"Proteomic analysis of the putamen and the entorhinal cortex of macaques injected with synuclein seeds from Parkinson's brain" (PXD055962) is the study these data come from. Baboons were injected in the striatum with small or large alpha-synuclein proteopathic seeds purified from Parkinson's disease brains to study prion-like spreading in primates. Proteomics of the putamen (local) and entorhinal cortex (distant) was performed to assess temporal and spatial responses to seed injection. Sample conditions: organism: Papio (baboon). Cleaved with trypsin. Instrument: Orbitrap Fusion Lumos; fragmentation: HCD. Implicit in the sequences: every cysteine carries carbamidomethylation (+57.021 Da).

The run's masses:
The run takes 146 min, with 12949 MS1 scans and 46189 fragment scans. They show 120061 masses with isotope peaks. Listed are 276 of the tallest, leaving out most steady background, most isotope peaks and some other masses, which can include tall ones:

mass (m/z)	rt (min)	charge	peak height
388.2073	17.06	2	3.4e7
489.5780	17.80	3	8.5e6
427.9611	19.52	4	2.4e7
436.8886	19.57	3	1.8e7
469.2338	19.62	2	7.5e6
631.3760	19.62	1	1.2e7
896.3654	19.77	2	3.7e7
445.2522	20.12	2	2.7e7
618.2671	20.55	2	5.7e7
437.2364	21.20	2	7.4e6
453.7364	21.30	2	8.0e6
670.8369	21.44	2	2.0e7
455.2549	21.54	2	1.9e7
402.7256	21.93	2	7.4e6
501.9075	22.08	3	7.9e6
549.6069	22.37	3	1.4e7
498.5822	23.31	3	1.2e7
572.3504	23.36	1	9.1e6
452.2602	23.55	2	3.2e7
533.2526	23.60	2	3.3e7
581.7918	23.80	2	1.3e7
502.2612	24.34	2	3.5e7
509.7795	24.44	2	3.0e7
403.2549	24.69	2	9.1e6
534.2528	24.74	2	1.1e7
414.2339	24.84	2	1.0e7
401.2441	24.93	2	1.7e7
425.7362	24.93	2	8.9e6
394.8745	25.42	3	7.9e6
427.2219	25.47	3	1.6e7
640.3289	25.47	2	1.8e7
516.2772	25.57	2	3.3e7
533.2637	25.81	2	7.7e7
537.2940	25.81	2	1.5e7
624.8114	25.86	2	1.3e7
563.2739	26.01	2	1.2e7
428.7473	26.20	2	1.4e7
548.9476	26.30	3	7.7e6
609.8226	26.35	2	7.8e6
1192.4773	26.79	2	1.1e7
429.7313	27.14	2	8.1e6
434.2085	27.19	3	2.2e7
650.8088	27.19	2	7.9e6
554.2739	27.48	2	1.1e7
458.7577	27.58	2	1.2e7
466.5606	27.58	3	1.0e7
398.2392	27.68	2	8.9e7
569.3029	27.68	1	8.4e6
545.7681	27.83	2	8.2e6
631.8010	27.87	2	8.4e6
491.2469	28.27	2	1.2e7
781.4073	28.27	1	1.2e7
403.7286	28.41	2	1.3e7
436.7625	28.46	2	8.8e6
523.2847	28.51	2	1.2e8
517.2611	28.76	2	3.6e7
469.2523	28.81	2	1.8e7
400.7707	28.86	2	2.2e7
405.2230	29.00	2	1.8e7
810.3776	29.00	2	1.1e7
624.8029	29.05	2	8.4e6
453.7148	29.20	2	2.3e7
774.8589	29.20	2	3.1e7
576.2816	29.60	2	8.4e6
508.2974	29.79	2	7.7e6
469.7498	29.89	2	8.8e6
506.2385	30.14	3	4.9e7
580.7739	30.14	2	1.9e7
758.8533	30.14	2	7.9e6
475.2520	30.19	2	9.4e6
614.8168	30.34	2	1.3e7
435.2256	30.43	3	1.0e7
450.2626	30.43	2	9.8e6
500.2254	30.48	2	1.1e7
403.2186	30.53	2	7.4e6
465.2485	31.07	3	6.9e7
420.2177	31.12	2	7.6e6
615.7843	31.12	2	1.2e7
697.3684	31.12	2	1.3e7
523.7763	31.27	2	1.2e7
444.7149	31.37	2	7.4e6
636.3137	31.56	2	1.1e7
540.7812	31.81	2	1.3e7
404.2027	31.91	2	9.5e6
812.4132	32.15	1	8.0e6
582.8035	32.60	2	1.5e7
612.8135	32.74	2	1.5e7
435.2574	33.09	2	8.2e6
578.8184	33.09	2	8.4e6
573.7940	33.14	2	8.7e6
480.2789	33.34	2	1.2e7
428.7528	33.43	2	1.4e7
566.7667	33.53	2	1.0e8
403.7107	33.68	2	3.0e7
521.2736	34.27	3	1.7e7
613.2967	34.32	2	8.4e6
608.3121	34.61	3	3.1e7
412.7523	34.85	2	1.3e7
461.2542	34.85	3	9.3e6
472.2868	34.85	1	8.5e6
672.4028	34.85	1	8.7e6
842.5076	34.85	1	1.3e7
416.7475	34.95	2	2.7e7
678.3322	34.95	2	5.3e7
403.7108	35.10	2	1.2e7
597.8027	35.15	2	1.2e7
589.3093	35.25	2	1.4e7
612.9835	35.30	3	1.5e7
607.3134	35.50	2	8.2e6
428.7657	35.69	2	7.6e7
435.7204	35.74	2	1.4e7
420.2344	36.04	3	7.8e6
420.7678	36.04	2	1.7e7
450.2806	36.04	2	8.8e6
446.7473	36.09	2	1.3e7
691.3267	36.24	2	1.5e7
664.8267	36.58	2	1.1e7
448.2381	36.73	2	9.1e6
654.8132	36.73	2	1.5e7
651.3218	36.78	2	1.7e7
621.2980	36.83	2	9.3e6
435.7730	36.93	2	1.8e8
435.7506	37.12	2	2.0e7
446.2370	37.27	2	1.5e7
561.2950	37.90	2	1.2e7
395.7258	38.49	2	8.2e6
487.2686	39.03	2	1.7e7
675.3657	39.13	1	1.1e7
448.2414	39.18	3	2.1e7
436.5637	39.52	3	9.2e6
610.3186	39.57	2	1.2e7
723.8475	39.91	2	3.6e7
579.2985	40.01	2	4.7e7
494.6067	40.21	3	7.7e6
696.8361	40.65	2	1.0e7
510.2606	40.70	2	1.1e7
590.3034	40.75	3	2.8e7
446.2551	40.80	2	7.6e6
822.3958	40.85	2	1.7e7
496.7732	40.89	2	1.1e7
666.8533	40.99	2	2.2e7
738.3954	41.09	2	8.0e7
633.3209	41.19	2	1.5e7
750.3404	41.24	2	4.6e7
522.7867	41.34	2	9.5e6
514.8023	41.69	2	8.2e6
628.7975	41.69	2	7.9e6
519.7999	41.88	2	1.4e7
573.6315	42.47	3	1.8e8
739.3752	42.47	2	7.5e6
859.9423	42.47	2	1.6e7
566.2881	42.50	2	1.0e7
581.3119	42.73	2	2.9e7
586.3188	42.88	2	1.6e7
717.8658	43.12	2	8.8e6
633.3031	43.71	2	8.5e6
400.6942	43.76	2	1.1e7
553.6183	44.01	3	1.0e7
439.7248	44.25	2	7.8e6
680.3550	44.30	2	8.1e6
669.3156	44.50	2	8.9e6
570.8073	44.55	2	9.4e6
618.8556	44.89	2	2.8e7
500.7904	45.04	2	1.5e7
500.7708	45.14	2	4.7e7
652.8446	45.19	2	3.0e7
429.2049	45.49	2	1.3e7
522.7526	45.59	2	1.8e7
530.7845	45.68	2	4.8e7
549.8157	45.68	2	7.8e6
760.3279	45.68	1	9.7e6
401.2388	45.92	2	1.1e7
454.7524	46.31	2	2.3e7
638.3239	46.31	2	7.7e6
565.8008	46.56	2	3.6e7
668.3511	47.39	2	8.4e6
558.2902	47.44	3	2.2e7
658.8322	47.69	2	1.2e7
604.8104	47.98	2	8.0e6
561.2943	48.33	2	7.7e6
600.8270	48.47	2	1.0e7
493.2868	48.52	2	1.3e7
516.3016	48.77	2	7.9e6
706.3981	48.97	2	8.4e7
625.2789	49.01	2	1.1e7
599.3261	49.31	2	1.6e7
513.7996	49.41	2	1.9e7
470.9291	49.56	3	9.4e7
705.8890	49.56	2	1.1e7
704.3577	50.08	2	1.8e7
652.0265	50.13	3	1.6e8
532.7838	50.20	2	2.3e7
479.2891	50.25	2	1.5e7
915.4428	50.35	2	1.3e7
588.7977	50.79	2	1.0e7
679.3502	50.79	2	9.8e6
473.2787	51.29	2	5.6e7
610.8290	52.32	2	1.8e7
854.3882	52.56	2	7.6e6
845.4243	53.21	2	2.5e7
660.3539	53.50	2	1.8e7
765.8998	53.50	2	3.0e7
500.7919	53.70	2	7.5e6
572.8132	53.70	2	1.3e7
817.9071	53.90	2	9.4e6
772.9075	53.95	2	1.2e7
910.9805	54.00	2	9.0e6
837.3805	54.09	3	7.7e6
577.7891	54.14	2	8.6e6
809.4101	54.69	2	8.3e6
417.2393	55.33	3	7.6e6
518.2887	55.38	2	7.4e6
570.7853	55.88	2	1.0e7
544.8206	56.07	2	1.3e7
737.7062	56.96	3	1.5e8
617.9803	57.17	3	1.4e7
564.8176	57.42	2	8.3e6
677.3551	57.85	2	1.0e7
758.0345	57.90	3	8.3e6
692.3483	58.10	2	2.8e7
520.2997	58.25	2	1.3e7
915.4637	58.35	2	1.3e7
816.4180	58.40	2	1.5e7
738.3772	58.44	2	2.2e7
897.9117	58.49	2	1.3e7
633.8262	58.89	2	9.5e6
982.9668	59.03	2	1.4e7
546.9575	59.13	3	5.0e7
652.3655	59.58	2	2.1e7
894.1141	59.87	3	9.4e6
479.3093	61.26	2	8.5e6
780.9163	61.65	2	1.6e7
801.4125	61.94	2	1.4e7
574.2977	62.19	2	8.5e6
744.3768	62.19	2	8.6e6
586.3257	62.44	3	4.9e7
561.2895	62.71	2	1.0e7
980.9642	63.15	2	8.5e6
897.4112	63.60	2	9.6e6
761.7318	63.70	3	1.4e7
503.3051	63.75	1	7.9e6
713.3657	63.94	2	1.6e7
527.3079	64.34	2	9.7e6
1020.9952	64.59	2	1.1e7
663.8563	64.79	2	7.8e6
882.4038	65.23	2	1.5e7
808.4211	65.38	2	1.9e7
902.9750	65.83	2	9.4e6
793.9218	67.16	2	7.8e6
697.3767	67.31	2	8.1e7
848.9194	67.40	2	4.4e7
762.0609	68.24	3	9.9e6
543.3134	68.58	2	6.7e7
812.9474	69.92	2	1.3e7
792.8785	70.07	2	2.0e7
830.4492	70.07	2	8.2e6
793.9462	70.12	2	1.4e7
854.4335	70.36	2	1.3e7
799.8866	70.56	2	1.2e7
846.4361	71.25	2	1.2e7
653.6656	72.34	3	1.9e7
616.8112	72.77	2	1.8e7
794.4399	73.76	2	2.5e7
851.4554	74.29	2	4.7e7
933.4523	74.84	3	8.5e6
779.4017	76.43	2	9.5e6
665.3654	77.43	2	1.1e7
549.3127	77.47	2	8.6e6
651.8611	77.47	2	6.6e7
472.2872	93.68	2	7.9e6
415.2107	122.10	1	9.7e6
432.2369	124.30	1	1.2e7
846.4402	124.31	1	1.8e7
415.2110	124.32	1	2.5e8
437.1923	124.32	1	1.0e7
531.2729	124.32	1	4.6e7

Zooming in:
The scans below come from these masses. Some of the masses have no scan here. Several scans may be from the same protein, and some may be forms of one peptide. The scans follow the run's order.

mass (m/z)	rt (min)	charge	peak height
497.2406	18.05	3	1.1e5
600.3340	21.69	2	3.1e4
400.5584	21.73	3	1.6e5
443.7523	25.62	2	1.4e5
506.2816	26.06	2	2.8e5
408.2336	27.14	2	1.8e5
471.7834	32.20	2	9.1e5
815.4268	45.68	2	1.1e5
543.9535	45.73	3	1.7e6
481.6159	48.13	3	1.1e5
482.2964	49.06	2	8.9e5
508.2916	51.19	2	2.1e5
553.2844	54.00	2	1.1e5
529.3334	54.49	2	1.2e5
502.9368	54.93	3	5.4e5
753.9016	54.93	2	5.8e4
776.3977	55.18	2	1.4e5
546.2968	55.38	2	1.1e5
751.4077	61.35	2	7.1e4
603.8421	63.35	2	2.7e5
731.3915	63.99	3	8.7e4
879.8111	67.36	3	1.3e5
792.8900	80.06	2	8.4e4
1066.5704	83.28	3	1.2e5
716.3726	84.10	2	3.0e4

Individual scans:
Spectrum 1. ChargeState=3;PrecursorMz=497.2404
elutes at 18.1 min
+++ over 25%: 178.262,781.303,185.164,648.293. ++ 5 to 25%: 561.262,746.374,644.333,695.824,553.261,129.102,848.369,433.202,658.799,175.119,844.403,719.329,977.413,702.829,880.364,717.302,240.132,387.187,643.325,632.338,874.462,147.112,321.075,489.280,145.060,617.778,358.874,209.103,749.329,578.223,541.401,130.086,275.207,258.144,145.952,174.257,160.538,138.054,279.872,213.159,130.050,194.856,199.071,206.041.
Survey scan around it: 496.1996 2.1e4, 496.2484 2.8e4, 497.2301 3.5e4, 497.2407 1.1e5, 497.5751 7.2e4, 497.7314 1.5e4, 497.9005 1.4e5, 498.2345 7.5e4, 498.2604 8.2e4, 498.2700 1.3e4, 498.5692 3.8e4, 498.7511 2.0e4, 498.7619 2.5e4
Peak assignments: none
Proposed peptide: no peptide assigned
Seems to contain ions of: SGLEKEEASQEER, 3+, precursor 497.90. Ions: 145.06: b2; 175.12: y1; 258.14: b3; 387.19: b4; 433.20: y3; 561.26: y4; 648.29: y5; 719.33: y6; 844.40: b8; 848.37: y7; 977.41: y8

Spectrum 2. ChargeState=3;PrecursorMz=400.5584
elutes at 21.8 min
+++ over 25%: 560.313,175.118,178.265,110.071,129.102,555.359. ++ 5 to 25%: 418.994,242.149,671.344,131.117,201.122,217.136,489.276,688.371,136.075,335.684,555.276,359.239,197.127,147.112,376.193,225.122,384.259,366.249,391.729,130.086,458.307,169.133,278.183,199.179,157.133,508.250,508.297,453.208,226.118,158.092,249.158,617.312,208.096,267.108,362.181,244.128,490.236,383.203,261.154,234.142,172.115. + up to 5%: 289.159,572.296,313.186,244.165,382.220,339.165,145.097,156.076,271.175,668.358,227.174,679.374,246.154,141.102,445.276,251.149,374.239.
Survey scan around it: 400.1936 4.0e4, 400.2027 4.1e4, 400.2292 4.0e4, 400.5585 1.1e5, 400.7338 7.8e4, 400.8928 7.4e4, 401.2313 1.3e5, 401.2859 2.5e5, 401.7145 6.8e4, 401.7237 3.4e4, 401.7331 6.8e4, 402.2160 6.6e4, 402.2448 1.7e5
Peak assignments: 110.07: Imm-H; 158.09: y1-17; 175.12: y1; 246.15: y2; 267.11: b2; 278.18: y5^2; 359.24: y3; 362.18: b3-18; 458.31: y4; 490.24: b4-18; 508.25: b4; 555.36: y5
Proposed peptide: HELQHPVIAR (confident, 99%)
Protein: Contactin associated protein 2 (CNTNAP2, A0A096MZP6, Papio anubis)

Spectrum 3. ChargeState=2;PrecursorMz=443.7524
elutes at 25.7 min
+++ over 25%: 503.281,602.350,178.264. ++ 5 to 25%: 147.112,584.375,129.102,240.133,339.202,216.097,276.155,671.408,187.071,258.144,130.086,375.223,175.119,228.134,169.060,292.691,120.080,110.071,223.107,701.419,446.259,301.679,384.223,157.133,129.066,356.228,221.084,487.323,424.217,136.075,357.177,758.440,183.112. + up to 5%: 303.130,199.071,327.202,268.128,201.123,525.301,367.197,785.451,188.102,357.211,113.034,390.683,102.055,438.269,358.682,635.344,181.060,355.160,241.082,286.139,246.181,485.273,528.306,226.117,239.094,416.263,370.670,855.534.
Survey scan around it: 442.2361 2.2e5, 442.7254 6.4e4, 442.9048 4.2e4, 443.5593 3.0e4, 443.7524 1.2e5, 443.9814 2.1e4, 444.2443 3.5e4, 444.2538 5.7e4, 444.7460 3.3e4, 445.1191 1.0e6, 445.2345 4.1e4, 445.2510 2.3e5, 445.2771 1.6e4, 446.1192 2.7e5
Peak assignments: 129.10: y1-18; 130.09: y1-17; 147.11: y1; 188.10: a2; 199.07: b2-17; 216.10: b2; 246.18: y2; 292.69: y5^2; 303.13: b3; 327.20: y6-18^2; 339.20: int PLQ; 356.23: y3-18; 357.21: y3-17; 384.22: y7-18^2; 438.27: int PLQV; 487.32: y4; 584.38: y5; 671.41: y6; 785.45: y7
Proposed peptide: TNSPLQVK (confident, 99%)
Protein: Contactin associated protein 2 (CNTNAP2, A0A096MZP6, Papio anubis)
Apparently also in the isolation window: EGVVGAVEK, 2+, precursor 444.24. Ions: 187.07: b2; 276.16: y2; 286.14: b3; 375.22: y3; 446.26: y4; 503.28: y5; 602.35: y6; 701.42: y7; 758.44: y8

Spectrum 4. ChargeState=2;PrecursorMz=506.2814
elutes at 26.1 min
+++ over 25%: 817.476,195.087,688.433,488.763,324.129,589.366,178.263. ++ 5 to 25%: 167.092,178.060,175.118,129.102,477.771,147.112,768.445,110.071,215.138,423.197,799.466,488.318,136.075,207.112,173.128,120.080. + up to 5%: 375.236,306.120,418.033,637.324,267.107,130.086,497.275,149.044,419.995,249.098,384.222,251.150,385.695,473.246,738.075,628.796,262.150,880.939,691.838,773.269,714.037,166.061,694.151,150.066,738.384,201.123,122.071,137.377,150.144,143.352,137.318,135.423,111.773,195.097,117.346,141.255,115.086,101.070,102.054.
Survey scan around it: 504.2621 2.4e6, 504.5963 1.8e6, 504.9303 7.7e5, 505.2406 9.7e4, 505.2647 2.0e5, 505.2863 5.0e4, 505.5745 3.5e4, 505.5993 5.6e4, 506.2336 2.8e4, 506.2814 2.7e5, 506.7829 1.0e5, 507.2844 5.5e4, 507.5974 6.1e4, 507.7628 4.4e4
Peak assignments: 102.05: Imm-E; 110.07: Imm-H; 167.09: a2; 173.13: int VT-28; 175.12: y1; 195.09: b2; 201.12: int VT; 215.14: int TL; 249.10: int HE-18; 262.15: y2; 267.11: int HE; 306.12: b3-18; 324.13: b3; 375.24: y3; 423.20: b4; 477.77: y8^2; 488.32: y4; 497.28: parent-18^2; 589.37: y5; 637.32: b6; 688.43: y6; 799.47: y7-18; 817.48: y7
Proposed peptide: GHEVTLISR (confident, 99%)
Protein: Short chain dehydrogenase/reductase family 39U member 1 (SDR39U1, A0A8I5R0S4, Papio anubis)

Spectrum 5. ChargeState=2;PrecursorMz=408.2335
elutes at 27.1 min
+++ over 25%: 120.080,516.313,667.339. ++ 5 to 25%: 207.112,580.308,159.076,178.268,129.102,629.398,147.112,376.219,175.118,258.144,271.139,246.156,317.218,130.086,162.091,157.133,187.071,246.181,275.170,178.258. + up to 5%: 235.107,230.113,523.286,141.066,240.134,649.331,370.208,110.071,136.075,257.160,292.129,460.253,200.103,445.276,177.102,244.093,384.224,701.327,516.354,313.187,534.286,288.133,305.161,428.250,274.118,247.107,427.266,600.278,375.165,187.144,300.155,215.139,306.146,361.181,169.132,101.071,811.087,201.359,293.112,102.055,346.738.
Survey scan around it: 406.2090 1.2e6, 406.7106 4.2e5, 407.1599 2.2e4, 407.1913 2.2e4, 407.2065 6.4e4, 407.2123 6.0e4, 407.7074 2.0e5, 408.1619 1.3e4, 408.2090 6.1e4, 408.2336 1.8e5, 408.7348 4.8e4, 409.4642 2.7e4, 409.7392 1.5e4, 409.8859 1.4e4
Peak assignments: 101.07: Imm-Q; 129.10: y1-18; 130.09: y1-17; 147.11: y1; 159.08: a2; 187.07: b2; 246.18: y2; 271.14: int AQA; 300.16: b3; 313.19: int IAQ; 317.22: y3; 370.21: int AQAV; 384.22: int AIAQ; 427.27: y4-18; 428.25: y4-17; 445.28: y4; 516.31: y5; 629.40: y6
Proposed peptide: DAIAQAVK (confident, 99%)
Protein: Transketolase (TKT, A0A2I3MAI1, Papio anubis)

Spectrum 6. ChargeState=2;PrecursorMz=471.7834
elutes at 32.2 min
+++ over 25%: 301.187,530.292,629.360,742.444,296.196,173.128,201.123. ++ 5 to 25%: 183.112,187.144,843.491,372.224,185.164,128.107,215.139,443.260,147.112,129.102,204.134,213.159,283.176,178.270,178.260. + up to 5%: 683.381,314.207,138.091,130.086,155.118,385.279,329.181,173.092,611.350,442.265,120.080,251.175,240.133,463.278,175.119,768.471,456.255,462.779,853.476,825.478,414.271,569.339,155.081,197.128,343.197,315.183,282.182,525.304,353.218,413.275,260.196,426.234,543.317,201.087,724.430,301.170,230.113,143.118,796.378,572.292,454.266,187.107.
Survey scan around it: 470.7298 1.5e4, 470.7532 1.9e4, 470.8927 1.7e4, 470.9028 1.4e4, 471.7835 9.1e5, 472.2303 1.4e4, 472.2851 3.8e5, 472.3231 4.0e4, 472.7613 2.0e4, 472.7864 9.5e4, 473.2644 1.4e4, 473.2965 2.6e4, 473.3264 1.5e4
Peak assignments: 129.10: y1-18; 130.09: y1-17; 147.11: y1; 155.08: int PG; 173.13: a2; 183.11: b2-18; 185.16: int LV-28; 187.11: y2-17; 187.14: int TL-28; 197.13: int TL-18; 201.12: b2; 204.13: y2; 213.16: int LV; 215.14: int TL; 230.11: int SAA; 240.13: int AAP; 283.18: y3-18; 296.20: b3-18; 301.19: y3; 314.21: b3; 315.18: y7^2; 329.18: int VSAA; 372.22: y4; 385.28: a4; 413.28: b4; 426.23: y5-17; 443.26: y5; 462.78: parent-18^2; 463.28: parent-18^2+i; 530.29: y6; 611.35: y7-18; 629.36: y7; 724.43: y8-18; 742.44: y8; 825.48: y9-18; 843.49: y9
Proposed peptide: VTLVSAAPGK (confident, 99%)
Protein: Acyl-coenzyme A thioesterase 13 (A0A096N647, Papio anubis)

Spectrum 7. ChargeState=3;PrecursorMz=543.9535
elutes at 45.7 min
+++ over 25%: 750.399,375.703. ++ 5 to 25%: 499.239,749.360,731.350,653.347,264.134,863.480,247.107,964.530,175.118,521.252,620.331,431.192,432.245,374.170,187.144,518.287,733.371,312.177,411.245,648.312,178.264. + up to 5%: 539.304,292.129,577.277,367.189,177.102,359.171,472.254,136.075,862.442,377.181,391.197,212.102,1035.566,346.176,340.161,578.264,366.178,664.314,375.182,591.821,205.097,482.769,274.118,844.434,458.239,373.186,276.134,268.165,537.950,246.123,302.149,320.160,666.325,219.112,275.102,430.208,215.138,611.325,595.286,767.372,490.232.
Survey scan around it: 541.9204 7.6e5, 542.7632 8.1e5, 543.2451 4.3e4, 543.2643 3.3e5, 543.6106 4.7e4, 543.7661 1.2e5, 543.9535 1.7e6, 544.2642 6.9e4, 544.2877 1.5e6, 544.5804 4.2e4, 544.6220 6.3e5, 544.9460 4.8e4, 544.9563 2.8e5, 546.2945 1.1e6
Peak assignments: 136.08: Imm-Y; 175.12: y1; 177.10: int GF-28; 187.14: int TL-28; 205.10: int GF; 212.10: int PN; 215.14: int TL; 219.11: int FA; 264.13: a2; 274.12: b2-18; 275.10: b2-17; 276.13: int GFA; 292.13: b2; 312.18: y2; 320.16: int YVG; 340.16: int PNQ; 367.19: y6-17^2; 373.19: b3-18; 374.17: b3-17; 375.70: y6^2; 377.18: int GFAT; 391.20: b3; 411.25: y3; 430.21: b4-18; 431.19: b4-17; 432.25: y7^2; 482.77: y8^2; 518.29: y9^2; 537.95: parent-18^3; 539.30: y4; 577.28: b5-18; 578.26: b5-17; 591.82: y10^2; 595.29: b5; 611.33: y11-18^2; 620.33: y11^2; 648.31: b6-18; 653.35: y5; 666.33: b6; 733.37: y6-17; 749.36: b7-18; 750.40: y6; 767.37: b7; 862.44: b8-18; 863.48: y7; 964.53: y8; 1035.57: y9
Proposed peptide: QYVGFATLPNQVHR (confident, 99%)
Protein: Septin (A0A2I3ND30, Papio anubis)

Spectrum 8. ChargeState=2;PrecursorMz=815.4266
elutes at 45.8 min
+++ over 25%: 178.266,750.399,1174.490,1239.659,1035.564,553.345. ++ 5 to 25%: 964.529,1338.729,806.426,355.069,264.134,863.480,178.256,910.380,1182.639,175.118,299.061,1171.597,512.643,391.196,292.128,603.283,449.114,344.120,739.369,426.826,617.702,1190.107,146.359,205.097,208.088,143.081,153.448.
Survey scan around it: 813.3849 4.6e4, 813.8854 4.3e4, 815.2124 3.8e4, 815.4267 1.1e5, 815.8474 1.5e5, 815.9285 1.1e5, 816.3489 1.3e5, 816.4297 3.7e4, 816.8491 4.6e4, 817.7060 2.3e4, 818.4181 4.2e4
Same neutral mass as scan 7, at another charge and at about the same time. Shared peaks include that scan's b2, b3, y1, y6, y7, y8 and y9.
Peak assignments: 175.12: y1; 205.10: int GF; 264.13: a2; 292.13: b2; 391.20: b3; 750.40: y6; 806.43: parent-18^2; 863.48: y7; 964.53: y8; 1035.56: y9; 1182.64: y10; 1239.66: y11; 1338.73: y12
Proposed peptide: QYVGFATLPNQVHR (confident, 99%)
Protein: Septin (A0A2I3ND30, Papio anubis)
Apparently also in the isolation window: NDGGIYTCFAENNR, 2+, precursor 815.85. Ions: 344.12: b4; 603.28: y5; 910.38: y7; 1174.49: y9

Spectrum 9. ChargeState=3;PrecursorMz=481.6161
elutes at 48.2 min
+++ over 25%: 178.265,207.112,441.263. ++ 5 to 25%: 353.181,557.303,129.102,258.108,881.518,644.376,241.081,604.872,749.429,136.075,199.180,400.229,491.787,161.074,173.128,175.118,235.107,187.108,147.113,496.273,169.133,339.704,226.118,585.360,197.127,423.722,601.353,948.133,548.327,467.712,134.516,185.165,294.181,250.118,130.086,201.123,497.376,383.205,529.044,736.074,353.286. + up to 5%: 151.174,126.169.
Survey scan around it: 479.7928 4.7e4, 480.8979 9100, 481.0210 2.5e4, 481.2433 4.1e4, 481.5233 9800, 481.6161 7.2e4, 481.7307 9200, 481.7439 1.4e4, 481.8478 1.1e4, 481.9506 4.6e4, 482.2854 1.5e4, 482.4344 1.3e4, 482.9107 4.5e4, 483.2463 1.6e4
Peak assignments: 175.12: y1; 207.11: a2; 235.11: b2; 441.26: y8^2; 491.79: y9^2; 548.33: y10^2; 557.30: y5; 604.87: y11^2; 881.52: y8
Proposed peptide: SFLITPVKPAVDR (confident, 99%)
Protein: CRACD like (CRACDL, A0A8I5MZT9, Papio anubis)

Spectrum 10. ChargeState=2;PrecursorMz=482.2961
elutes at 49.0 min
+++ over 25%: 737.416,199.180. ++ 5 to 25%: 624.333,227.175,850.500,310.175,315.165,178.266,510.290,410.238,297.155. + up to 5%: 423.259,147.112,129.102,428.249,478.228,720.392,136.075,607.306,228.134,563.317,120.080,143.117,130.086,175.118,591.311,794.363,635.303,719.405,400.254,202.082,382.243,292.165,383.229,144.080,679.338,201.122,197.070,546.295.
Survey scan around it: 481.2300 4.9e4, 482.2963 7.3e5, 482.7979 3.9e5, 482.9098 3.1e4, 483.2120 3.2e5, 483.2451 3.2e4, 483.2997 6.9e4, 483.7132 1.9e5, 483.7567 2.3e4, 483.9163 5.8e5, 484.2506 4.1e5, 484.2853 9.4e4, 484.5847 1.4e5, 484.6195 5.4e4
Peak assignments: 129.10: y1-18; 130.09: y1-17; 136.08: Imm-Y; 147.11: y1; 199.18: a2; 201.12: int SL; 202.08: int NS; 227.18: b2; 228.13: int IN; 292.17: y2-18; 297.16: int INS-18; 310.18: y2; 315.17: int INS; 423.26: y3; 428.25: int IINS; 478.23: int NSLY; 510.29: y4; 607.31: y5-17; 624.33: y5; 719.41: y6-18; 720.39: y6-17; 737.42: y6; 850.50: y7
Proposed peptide: LIINSLYK (confident, 99%)
Protein: Endoplasmin (HSP90B1, A0A096MX62, Papio anubis)

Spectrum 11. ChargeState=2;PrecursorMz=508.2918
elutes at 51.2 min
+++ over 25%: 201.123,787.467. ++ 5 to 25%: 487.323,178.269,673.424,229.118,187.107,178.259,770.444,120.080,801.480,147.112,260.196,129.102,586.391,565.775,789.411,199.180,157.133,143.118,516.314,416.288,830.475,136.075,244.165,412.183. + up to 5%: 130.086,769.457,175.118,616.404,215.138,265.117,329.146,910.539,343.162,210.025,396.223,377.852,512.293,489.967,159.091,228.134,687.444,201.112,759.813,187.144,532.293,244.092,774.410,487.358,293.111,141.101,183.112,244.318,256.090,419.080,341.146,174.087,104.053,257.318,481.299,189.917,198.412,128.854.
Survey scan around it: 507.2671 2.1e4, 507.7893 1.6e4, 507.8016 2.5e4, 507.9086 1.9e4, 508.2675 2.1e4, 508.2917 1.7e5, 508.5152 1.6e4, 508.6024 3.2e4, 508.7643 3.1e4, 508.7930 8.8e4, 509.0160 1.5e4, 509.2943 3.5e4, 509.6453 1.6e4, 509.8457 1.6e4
Peak assignments: 129.10: y1-18; 130.09: y1-17; 147.11: y1; 187.11: int SV; 201.12: a2; 228.13: int IN; 229.12: b2; 244.17: y5^2; 260.20: y2; 343.16: b3; 412.18: b4-18; 416.29: y4; 487.32: y5; 586.39: y6; 673.42: y7; 769.46: y8-18; 770.44: y8-17; 787.47: y8
Proposed peptide: DINSVAGVLK (confident, 99%)
Protein: SLIT-ROBO Rho GTPase-activating protein 3 (SRGAP3, A0A096NA88, Papio anubis)

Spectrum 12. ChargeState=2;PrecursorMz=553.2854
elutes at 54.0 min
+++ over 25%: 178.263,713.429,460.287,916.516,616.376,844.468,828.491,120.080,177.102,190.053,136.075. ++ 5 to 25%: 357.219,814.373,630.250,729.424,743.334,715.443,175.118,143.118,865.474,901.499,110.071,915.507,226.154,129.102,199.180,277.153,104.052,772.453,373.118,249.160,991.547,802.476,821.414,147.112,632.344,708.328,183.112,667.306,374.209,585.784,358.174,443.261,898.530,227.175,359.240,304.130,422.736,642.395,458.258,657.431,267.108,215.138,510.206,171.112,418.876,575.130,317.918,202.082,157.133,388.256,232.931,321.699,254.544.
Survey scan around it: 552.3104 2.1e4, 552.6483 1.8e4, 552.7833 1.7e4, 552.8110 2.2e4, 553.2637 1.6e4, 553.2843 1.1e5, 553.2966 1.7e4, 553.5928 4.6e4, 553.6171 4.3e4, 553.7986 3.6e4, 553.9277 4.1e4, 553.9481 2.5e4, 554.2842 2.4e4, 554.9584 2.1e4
Peak assignments: 104.05: Imm-M; 175.12: y1; 190.05: b1; 373.12: b3-18; 616.38: y5; 715.44: y6; 802.48: y7; 916.52: y8
Proposed peptide: (ac)-M(ox)NSVTLNLR (confident, 99%)
Protein: Acyl-coenzyme A thioesterase 13 (A0A096N647, Papio anubis)

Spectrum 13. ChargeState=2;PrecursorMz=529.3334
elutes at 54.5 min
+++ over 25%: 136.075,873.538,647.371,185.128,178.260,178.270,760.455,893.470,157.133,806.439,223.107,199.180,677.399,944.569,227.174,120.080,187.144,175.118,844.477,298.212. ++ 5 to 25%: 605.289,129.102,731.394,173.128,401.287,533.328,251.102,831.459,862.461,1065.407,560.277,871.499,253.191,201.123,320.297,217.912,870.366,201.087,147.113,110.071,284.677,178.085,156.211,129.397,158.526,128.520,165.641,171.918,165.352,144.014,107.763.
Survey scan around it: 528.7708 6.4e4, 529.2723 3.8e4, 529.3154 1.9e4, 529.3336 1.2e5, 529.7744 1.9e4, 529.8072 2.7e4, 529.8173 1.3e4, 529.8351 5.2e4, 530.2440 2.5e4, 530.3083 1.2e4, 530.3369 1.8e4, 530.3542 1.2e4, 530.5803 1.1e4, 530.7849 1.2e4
Peak assignments: 129.10: y1-18; 147.11: y1; 199.18: a2; 227.17: b2; 298.21: b3; 533.33: y5; 647.37: y6; 760.46: y7; 944.57: y9
Proposed peptide: ILAINSVSLK (confident, 99%)
Protein: Glutamate receptor interacting protein 2 (GRIP2, A0A2I3LK83, Papio anubis)

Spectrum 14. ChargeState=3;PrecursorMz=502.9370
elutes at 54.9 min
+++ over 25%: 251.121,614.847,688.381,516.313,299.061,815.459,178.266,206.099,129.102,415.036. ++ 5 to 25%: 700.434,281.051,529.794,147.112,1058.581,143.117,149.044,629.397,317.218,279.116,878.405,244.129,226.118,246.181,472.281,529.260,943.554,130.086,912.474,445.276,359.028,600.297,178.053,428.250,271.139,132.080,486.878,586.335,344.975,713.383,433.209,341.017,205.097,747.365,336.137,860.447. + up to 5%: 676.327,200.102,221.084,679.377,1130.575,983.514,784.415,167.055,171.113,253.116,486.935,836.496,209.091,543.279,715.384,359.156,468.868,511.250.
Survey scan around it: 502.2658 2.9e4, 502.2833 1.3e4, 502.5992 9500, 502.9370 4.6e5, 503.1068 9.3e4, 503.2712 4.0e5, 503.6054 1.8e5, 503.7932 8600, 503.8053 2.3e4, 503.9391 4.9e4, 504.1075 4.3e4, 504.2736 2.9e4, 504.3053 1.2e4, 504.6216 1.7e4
Against scan 5, the neutral mass is about 691.34 Da heavier. Recurring here: scan 5's y1, y2, y3, y4, y5 and y6. Shifted by that mass: scan 5's b2 to 878.41 (b8 here).
Peak assignments: 129.10: y1-18; 130.09: y1-17; 143.12: int GI-28; 147.11: y1; 171.11: int GI; 200.10: int AQ; 205.10: int FG; 244.13: int DK; 246.18: y2; 251.12: a2; 271.14: int AQA; 279.12: b2; 317.22: y3; 336.14: b3; 359.16: int DKD; 428.25: y4-17; 433.21: int FGID; 445.28: y4; 472.28: y9^2; 516.31: y5; 529.79: y10^2; 586.34: y11^2; 614.85: y12^2; 629.40: y6; 679.38: y13-18^2; 688.38: y13^2; 700.43: y7; 815.46: y8; 878.41: b8; 943.55: y9; 1058.58: y10
Proposed peptide: MFGIDKDAIAQAVK (confident, 99%)
Protein: Transketolase (TKT, A0A2I3MAI1, Papio anubis)

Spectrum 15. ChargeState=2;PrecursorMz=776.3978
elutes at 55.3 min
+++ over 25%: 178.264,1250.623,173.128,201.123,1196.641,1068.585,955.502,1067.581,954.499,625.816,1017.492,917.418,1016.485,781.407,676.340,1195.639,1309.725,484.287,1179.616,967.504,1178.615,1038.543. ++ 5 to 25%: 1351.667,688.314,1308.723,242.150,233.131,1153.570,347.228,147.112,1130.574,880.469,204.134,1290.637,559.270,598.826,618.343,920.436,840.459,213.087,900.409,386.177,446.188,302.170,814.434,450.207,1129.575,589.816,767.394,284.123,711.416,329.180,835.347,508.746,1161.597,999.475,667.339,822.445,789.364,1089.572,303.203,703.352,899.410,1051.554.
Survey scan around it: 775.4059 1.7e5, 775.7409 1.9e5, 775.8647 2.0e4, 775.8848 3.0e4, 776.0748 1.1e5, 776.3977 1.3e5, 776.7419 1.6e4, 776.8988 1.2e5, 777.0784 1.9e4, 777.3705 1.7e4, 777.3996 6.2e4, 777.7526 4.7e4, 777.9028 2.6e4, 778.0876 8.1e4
Peak assignments: 147.11: y1; 173.13: a2; 201.12: b2; 204.13: y2; 284.12: int PDA; 302.17: b3; 303.20: y3; 618.34: y6; 625.82: y12^2; 667.34: y13-18^2; 676.34: y13^2; 767.39: parent-18^2; 781.41: y7; 880.47: y8; 967.50: y9; 1038.54: y10; 1153.57: y11; 1250.62: y12; 1351.67: y13
Proposed peptide: TVTPDASVYSDIVGK (confident, 99%)
Protein: TBC1 domain family member 24 (TBC1D24, A0A2I3M1U7, Papio anubis)
Apparently also in the isolation window: SDKDLETQVIQLNEQVHSLK, 3+, precursor 775.41. Ions: 347.23: y3; 446.19: b4; 484.29: y4; 559.27: b5; 688.31: b6; 711.42: y6; 789.36: b7; 840.46: y7; 917.42: b8; 954.50: y8; 1016.49: b9; 1067.58: y9; 1129.58: b10; 1195.64: y10; 1308.72: y11

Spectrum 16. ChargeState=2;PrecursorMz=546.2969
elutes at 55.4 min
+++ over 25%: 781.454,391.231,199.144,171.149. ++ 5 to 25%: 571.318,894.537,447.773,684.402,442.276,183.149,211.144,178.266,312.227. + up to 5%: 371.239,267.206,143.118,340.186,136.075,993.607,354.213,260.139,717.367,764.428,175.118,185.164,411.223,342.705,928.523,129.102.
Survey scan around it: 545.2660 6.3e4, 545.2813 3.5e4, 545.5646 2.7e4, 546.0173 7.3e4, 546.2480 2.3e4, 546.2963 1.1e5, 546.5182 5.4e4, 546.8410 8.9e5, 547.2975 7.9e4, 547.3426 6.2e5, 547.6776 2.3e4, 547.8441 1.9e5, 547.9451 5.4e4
Peak assignments: 129.10: y1-18; 136.08: Imm-Y; 928.52: y8
Proposed peptide: YGLTNPWIK (possible, 60%)
Protein: Sideroflexin 4 (SFXN4, A0A8I5P2P1, Papio anubis), if the peptide is right
Apparently also in the isolation window: VVLPIEAPVR, 2+, precursor 546.84. Ions: 175.12: y1; 199.14: b2; 312.23: b3; 371.24: y3; 442.28: y4; 571.32: y5; 684.40: y6; 781.45: y7; 894.54: y8; 993.61: y9

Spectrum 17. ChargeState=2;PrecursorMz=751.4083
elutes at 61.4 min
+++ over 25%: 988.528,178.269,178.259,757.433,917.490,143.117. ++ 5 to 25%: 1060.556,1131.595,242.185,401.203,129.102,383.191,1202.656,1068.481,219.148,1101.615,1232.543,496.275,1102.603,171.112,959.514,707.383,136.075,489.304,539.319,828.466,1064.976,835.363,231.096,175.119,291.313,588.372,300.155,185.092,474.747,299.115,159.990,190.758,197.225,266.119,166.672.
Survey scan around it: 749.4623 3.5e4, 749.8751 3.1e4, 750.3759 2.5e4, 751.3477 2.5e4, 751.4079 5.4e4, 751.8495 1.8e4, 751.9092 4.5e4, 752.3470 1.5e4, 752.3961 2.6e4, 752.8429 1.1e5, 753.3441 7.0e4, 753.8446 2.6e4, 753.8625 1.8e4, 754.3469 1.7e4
Peak assignments: 129.10: y1-18; 143.12: a2; 171.11: b2; 300.16: b3; 383.19: b4-18; 401.20: b4; 489.30: y5; 496.28: b5-18; 588.37: y6; 917.49: y9; 988.53: y10; 1101.62: y11; 1202.66: y12
Proposed peptide: GLETIAN(deam)DVVSLAAK (probable, 95%)
Protein: Acetyltransferase component of pyruvate dehydrogenase complex (DLAT, A0A096N7S5, Papio anubis)

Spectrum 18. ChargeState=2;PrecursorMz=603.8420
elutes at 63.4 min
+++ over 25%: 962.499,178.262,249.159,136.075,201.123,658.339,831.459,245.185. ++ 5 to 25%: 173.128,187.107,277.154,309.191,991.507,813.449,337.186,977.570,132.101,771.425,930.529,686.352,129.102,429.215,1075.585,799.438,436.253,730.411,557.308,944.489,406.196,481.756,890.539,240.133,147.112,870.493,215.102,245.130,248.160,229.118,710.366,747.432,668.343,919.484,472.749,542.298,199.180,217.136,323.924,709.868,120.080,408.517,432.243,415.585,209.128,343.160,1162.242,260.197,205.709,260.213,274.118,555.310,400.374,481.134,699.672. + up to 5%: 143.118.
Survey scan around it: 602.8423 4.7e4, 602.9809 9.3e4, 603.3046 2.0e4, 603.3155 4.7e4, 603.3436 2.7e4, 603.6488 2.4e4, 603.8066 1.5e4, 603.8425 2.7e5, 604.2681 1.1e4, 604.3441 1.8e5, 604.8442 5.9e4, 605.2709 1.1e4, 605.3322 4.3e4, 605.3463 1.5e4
Peak assignments: 132.10: y1; 136.08: Imm-Y; 173.13: int VT-28; 201.12: int VT; 217.14: int ML-28; 245.13: int ML; 245.19: y2; 249.16: a2; 277.15: b2; 406.20: b3; 429.22: int PVTM; 472.75: b8-18^2; 481.76: b8^2; 542.30: int PVTML; 730.41: b6; 813.45: b7-18; 831.46: b7; 930.53: y8; 944.49: b8-18; 962.50: b8; 1075.59: b9
Proposed peptide: YLEKPVTMLL (confident, 99%)
Protein: Acetyltransferase component of pyruvate dehydrogenase complex (DLAT, A0A096N7S5, Papio anubis)

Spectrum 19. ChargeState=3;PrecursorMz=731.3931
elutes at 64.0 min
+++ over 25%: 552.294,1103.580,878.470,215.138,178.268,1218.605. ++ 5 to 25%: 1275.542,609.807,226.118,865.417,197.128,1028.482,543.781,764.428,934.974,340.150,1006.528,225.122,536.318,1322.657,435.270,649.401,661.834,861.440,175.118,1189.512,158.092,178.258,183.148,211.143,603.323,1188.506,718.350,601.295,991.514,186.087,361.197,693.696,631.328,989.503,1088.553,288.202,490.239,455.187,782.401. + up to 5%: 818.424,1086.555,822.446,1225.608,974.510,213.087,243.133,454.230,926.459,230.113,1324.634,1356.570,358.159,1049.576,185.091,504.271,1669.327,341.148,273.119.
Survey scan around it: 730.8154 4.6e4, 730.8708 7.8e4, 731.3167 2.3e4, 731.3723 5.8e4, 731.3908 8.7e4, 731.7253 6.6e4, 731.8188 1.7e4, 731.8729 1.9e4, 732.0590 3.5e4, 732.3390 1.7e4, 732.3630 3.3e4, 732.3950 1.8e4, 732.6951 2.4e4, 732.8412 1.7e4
Peak assignments: 158.09: y1-17; 175.12: y1; 183.15: a2; 211.14: b2; 661.83: y11^2; 693.70: y19^3; 782.40: y14^2; 861.44: y16^2; 926.46: y17-17^2; 934.97: y17^2; 974.51: y8; 991.51: y18^2; 1088.55: y9; 1225.61: y10; 1322.66: y11
Proposed peptide: IPIFSAAGLPHNE(me)IAAQICR (unlikely, 35%)
Protein: V-type proton ATPase subunit B, brain isoform (ATP6V1B2, A0A096MY74, Papio anubis), if the peptide is right

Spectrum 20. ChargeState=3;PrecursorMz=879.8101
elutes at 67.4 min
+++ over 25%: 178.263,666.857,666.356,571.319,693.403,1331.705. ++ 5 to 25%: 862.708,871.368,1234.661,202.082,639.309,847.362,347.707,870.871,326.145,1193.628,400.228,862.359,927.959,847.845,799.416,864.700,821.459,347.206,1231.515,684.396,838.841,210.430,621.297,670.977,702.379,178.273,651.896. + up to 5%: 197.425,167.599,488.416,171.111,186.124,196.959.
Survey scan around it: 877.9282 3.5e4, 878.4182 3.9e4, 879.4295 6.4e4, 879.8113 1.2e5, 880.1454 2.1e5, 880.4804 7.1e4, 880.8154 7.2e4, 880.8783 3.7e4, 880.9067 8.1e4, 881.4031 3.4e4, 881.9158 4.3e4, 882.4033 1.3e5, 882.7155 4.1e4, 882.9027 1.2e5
Peak assignments: 347.21: y7^2; 400.23: y4; 639.31: int PPTSQQ; 666.36: y13^2; 666.86: y13^2+i; 693.40: y7; 799.42: b8; 821.46: y8; 1193.63: b12; 1234.66: y12; 1331.71: y13
Proposed peptide: LLEGSLGEPTPVLPPTSQQPPVGAPR (probable, 90%)
Protein: Zinc finger piccolo-type domain-containing protein (A0A8I5N092, Papio anubis)

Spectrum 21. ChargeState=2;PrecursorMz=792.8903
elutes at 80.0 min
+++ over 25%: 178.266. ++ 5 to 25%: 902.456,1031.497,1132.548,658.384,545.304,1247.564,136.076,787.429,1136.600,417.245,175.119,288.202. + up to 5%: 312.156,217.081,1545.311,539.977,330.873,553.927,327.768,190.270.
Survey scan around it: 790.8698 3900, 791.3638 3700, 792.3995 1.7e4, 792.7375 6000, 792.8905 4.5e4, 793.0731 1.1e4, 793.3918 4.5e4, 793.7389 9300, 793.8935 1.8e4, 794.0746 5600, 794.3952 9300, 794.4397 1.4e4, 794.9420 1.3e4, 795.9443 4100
Peak assignments: 175.12: y1; 288.20: y2; 417.25: y3; 545.30: y4; 658.38: y5; 787.43: y6; 902.46: y7; 1031.50: y8; 1132.55: y9; 1247.56: y10
Proposed peptide: (pyro)-QILDTEDELQELR (confident, 99%)
Protein: Phosphodiesterase (PDE1B, A0A096NAN6, Papio anubis)

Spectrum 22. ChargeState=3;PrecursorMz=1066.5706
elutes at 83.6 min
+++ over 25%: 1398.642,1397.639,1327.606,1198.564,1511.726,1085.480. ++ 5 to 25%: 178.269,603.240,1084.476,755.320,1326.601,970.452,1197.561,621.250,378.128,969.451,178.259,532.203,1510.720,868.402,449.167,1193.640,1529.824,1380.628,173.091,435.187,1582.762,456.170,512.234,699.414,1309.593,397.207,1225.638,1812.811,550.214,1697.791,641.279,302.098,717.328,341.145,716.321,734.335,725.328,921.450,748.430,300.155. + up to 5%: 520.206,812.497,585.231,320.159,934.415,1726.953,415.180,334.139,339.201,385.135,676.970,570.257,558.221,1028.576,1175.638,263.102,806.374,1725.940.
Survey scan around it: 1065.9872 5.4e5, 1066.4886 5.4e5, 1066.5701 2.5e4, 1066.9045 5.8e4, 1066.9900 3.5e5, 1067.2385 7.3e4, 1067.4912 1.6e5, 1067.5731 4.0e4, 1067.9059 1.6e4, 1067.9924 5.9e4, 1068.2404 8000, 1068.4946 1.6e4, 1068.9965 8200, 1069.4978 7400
Peak assignments: 699.41: y6; 748.43: b9; 812.50: y7; 1028.58: y9; 1175.64: y10; 1193.64: y24-64^2; 1225.64: y24^2; 1529.82: y14; 1725.94: y16; 1726.95: y16+i
Proposed peptide: AAPAPAAVVPPTGPGM(ox)APVPTGVFTDIPISNIR (possible, 60%)
Protein: Acetyltransferase component of pyruvate dehydrogenase complex (DLAT, A0A096N7S5, Papio anubis), if the peptide is right
Apparently also in the isolation window: TAFDDAIAELDTLNEDSYK, 2+, precursor 1065.99. Ions: 173.09: b2; 320.16: b3; 397.21: y3; 435.19: b4; 512.23: y4; 550.21: b5; 621.25: b6; 641.28: y5; 734.34: b7; 755.32: y6; 868.40: y7; 934.42: b9; 969.45: y8; 1084.48: y9; 1197.56: y10; 1326.60: y11; 1397.64: y12; 1510.72: y13

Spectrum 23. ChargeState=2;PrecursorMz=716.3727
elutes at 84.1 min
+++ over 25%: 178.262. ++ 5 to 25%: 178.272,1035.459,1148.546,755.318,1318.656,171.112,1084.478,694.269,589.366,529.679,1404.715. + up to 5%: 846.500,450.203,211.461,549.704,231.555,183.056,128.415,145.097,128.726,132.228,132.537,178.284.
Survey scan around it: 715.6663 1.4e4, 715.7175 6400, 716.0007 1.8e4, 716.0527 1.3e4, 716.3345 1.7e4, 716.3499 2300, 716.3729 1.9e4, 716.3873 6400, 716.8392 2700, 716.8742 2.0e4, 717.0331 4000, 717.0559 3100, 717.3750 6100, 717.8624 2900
Peak assignments: 171.11: b2; 450.20: y3; 694.27: y5; 1035.46: y8; 1148.55: y9; 1318.66: y11
Proposed peptide: LGILDLLDEE(me)CK (likely, 75%) / LGILDLLD(me)EECK (unlikely, 5%) / LGILDLLDE(me)ECK (unlikely, 5%)
Localization is not certain.
Protein: Unconventional myosin-Va (A0A2I3M3W9, Papio anubis)

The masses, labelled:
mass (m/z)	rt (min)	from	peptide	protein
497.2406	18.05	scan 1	unknown	-
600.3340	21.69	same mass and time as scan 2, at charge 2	HELQHPVIAR	CNTNAP2
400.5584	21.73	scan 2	HELQHPVIAR	CNTNAP2
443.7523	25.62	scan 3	TNSPLQVK	CNTNAP2
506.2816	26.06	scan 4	GHEVTLISR	SDR39U1
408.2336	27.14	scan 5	DAIAQAVK	TKT
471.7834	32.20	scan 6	VTLVSAAPGK	Acyl-coenzyme A thioesterase 13 (A0A096N647)
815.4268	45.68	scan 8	QYVGFATLPNQVHR	Septin (A0A2I3ND30)
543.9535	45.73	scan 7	QYVGFATLPNQVHR	Septin (A0A2I3ND30)
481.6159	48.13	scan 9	SFLITPVKPAVDR	CRACDL
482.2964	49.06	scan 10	LIINSLYK	HSP90B1
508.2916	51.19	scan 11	DINSVAGVLK	SRGAP3
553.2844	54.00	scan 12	(ac)-M(ox)NSVTLNLR	Acyl-coenzyme A thioesterase 13 (A0A096N647)
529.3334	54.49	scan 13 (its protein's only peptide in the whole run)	ILAINSVSLK	GRIP2 (rests on one peptide)
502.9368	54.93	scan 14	MFGIDKDAIAQAVK	TKT
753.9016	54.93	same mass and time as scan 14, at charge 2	MFGIDKDAIAQAVK	TKT
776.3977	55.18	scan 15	TVTPDASVYSDIVGK	TBC1D24
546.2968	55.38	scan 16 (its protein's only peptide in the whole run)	YGLTNPWIK (uncertain)	SFXN4, if the peptide is right (rests on one peptide)
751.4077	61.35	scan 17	GLETIAN(deam)DVVSLAAK	DLAT
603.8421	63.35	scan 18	YLEKPVTMLL	DLAT
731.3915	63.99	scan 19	IPIFSAAGLPHNE(me)IAAQICR (only a guess)	ATP6V1B2, if the peptide is right
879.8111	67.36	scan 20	LLEGSLGEPTPVLPPTSQQPPVGAPR	Zinc finger piccolo-type domain-containing protein (A0A8I5N092)
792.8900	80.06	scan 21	(pyro)-QILDTEDELQELR	PDE1B
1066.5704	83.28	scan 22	AAPAPAAVVPPTGPGM(ox)APVPTGVFTDIPISNIR (uncertain)	DLAT, if the peptide is right
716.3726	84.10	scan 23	LGILDLLDEE(me)CK (site uncertain)	Unconventional myosin-Va (A0A2I3M3W9)

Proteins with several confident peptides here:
- Scans 2 and 3: 2 peptides of Contactin associated protein 2 (CNTNAP2, A0A096MZP6, Papio anubis). These scans cover residues 148-157 and 484-491 of its 1290 residues.
- Scans 5 and 14: 2 peptides of Transketolase (TKT, A0A2I3MAI1, Papio anubis). These scans cover residues 612-625 of its 631 residues.
- Scans 6 and 12: 2 peptides of Acyl-coenzyme A thioesterase 13 (A0A096N647, Papio anubis). These scans cover residues 75-83 and 86-95 of its 198 residues.
- Scans 17 and 18: 2 peptides of Acetyltransferase component of pyruvate dehydrogenase complex (DLAT, A0A096N7S5, Papio anubis). These scans cover residues 533-547 and 638-647 of its 647 residues. Scan 22 may belong here too.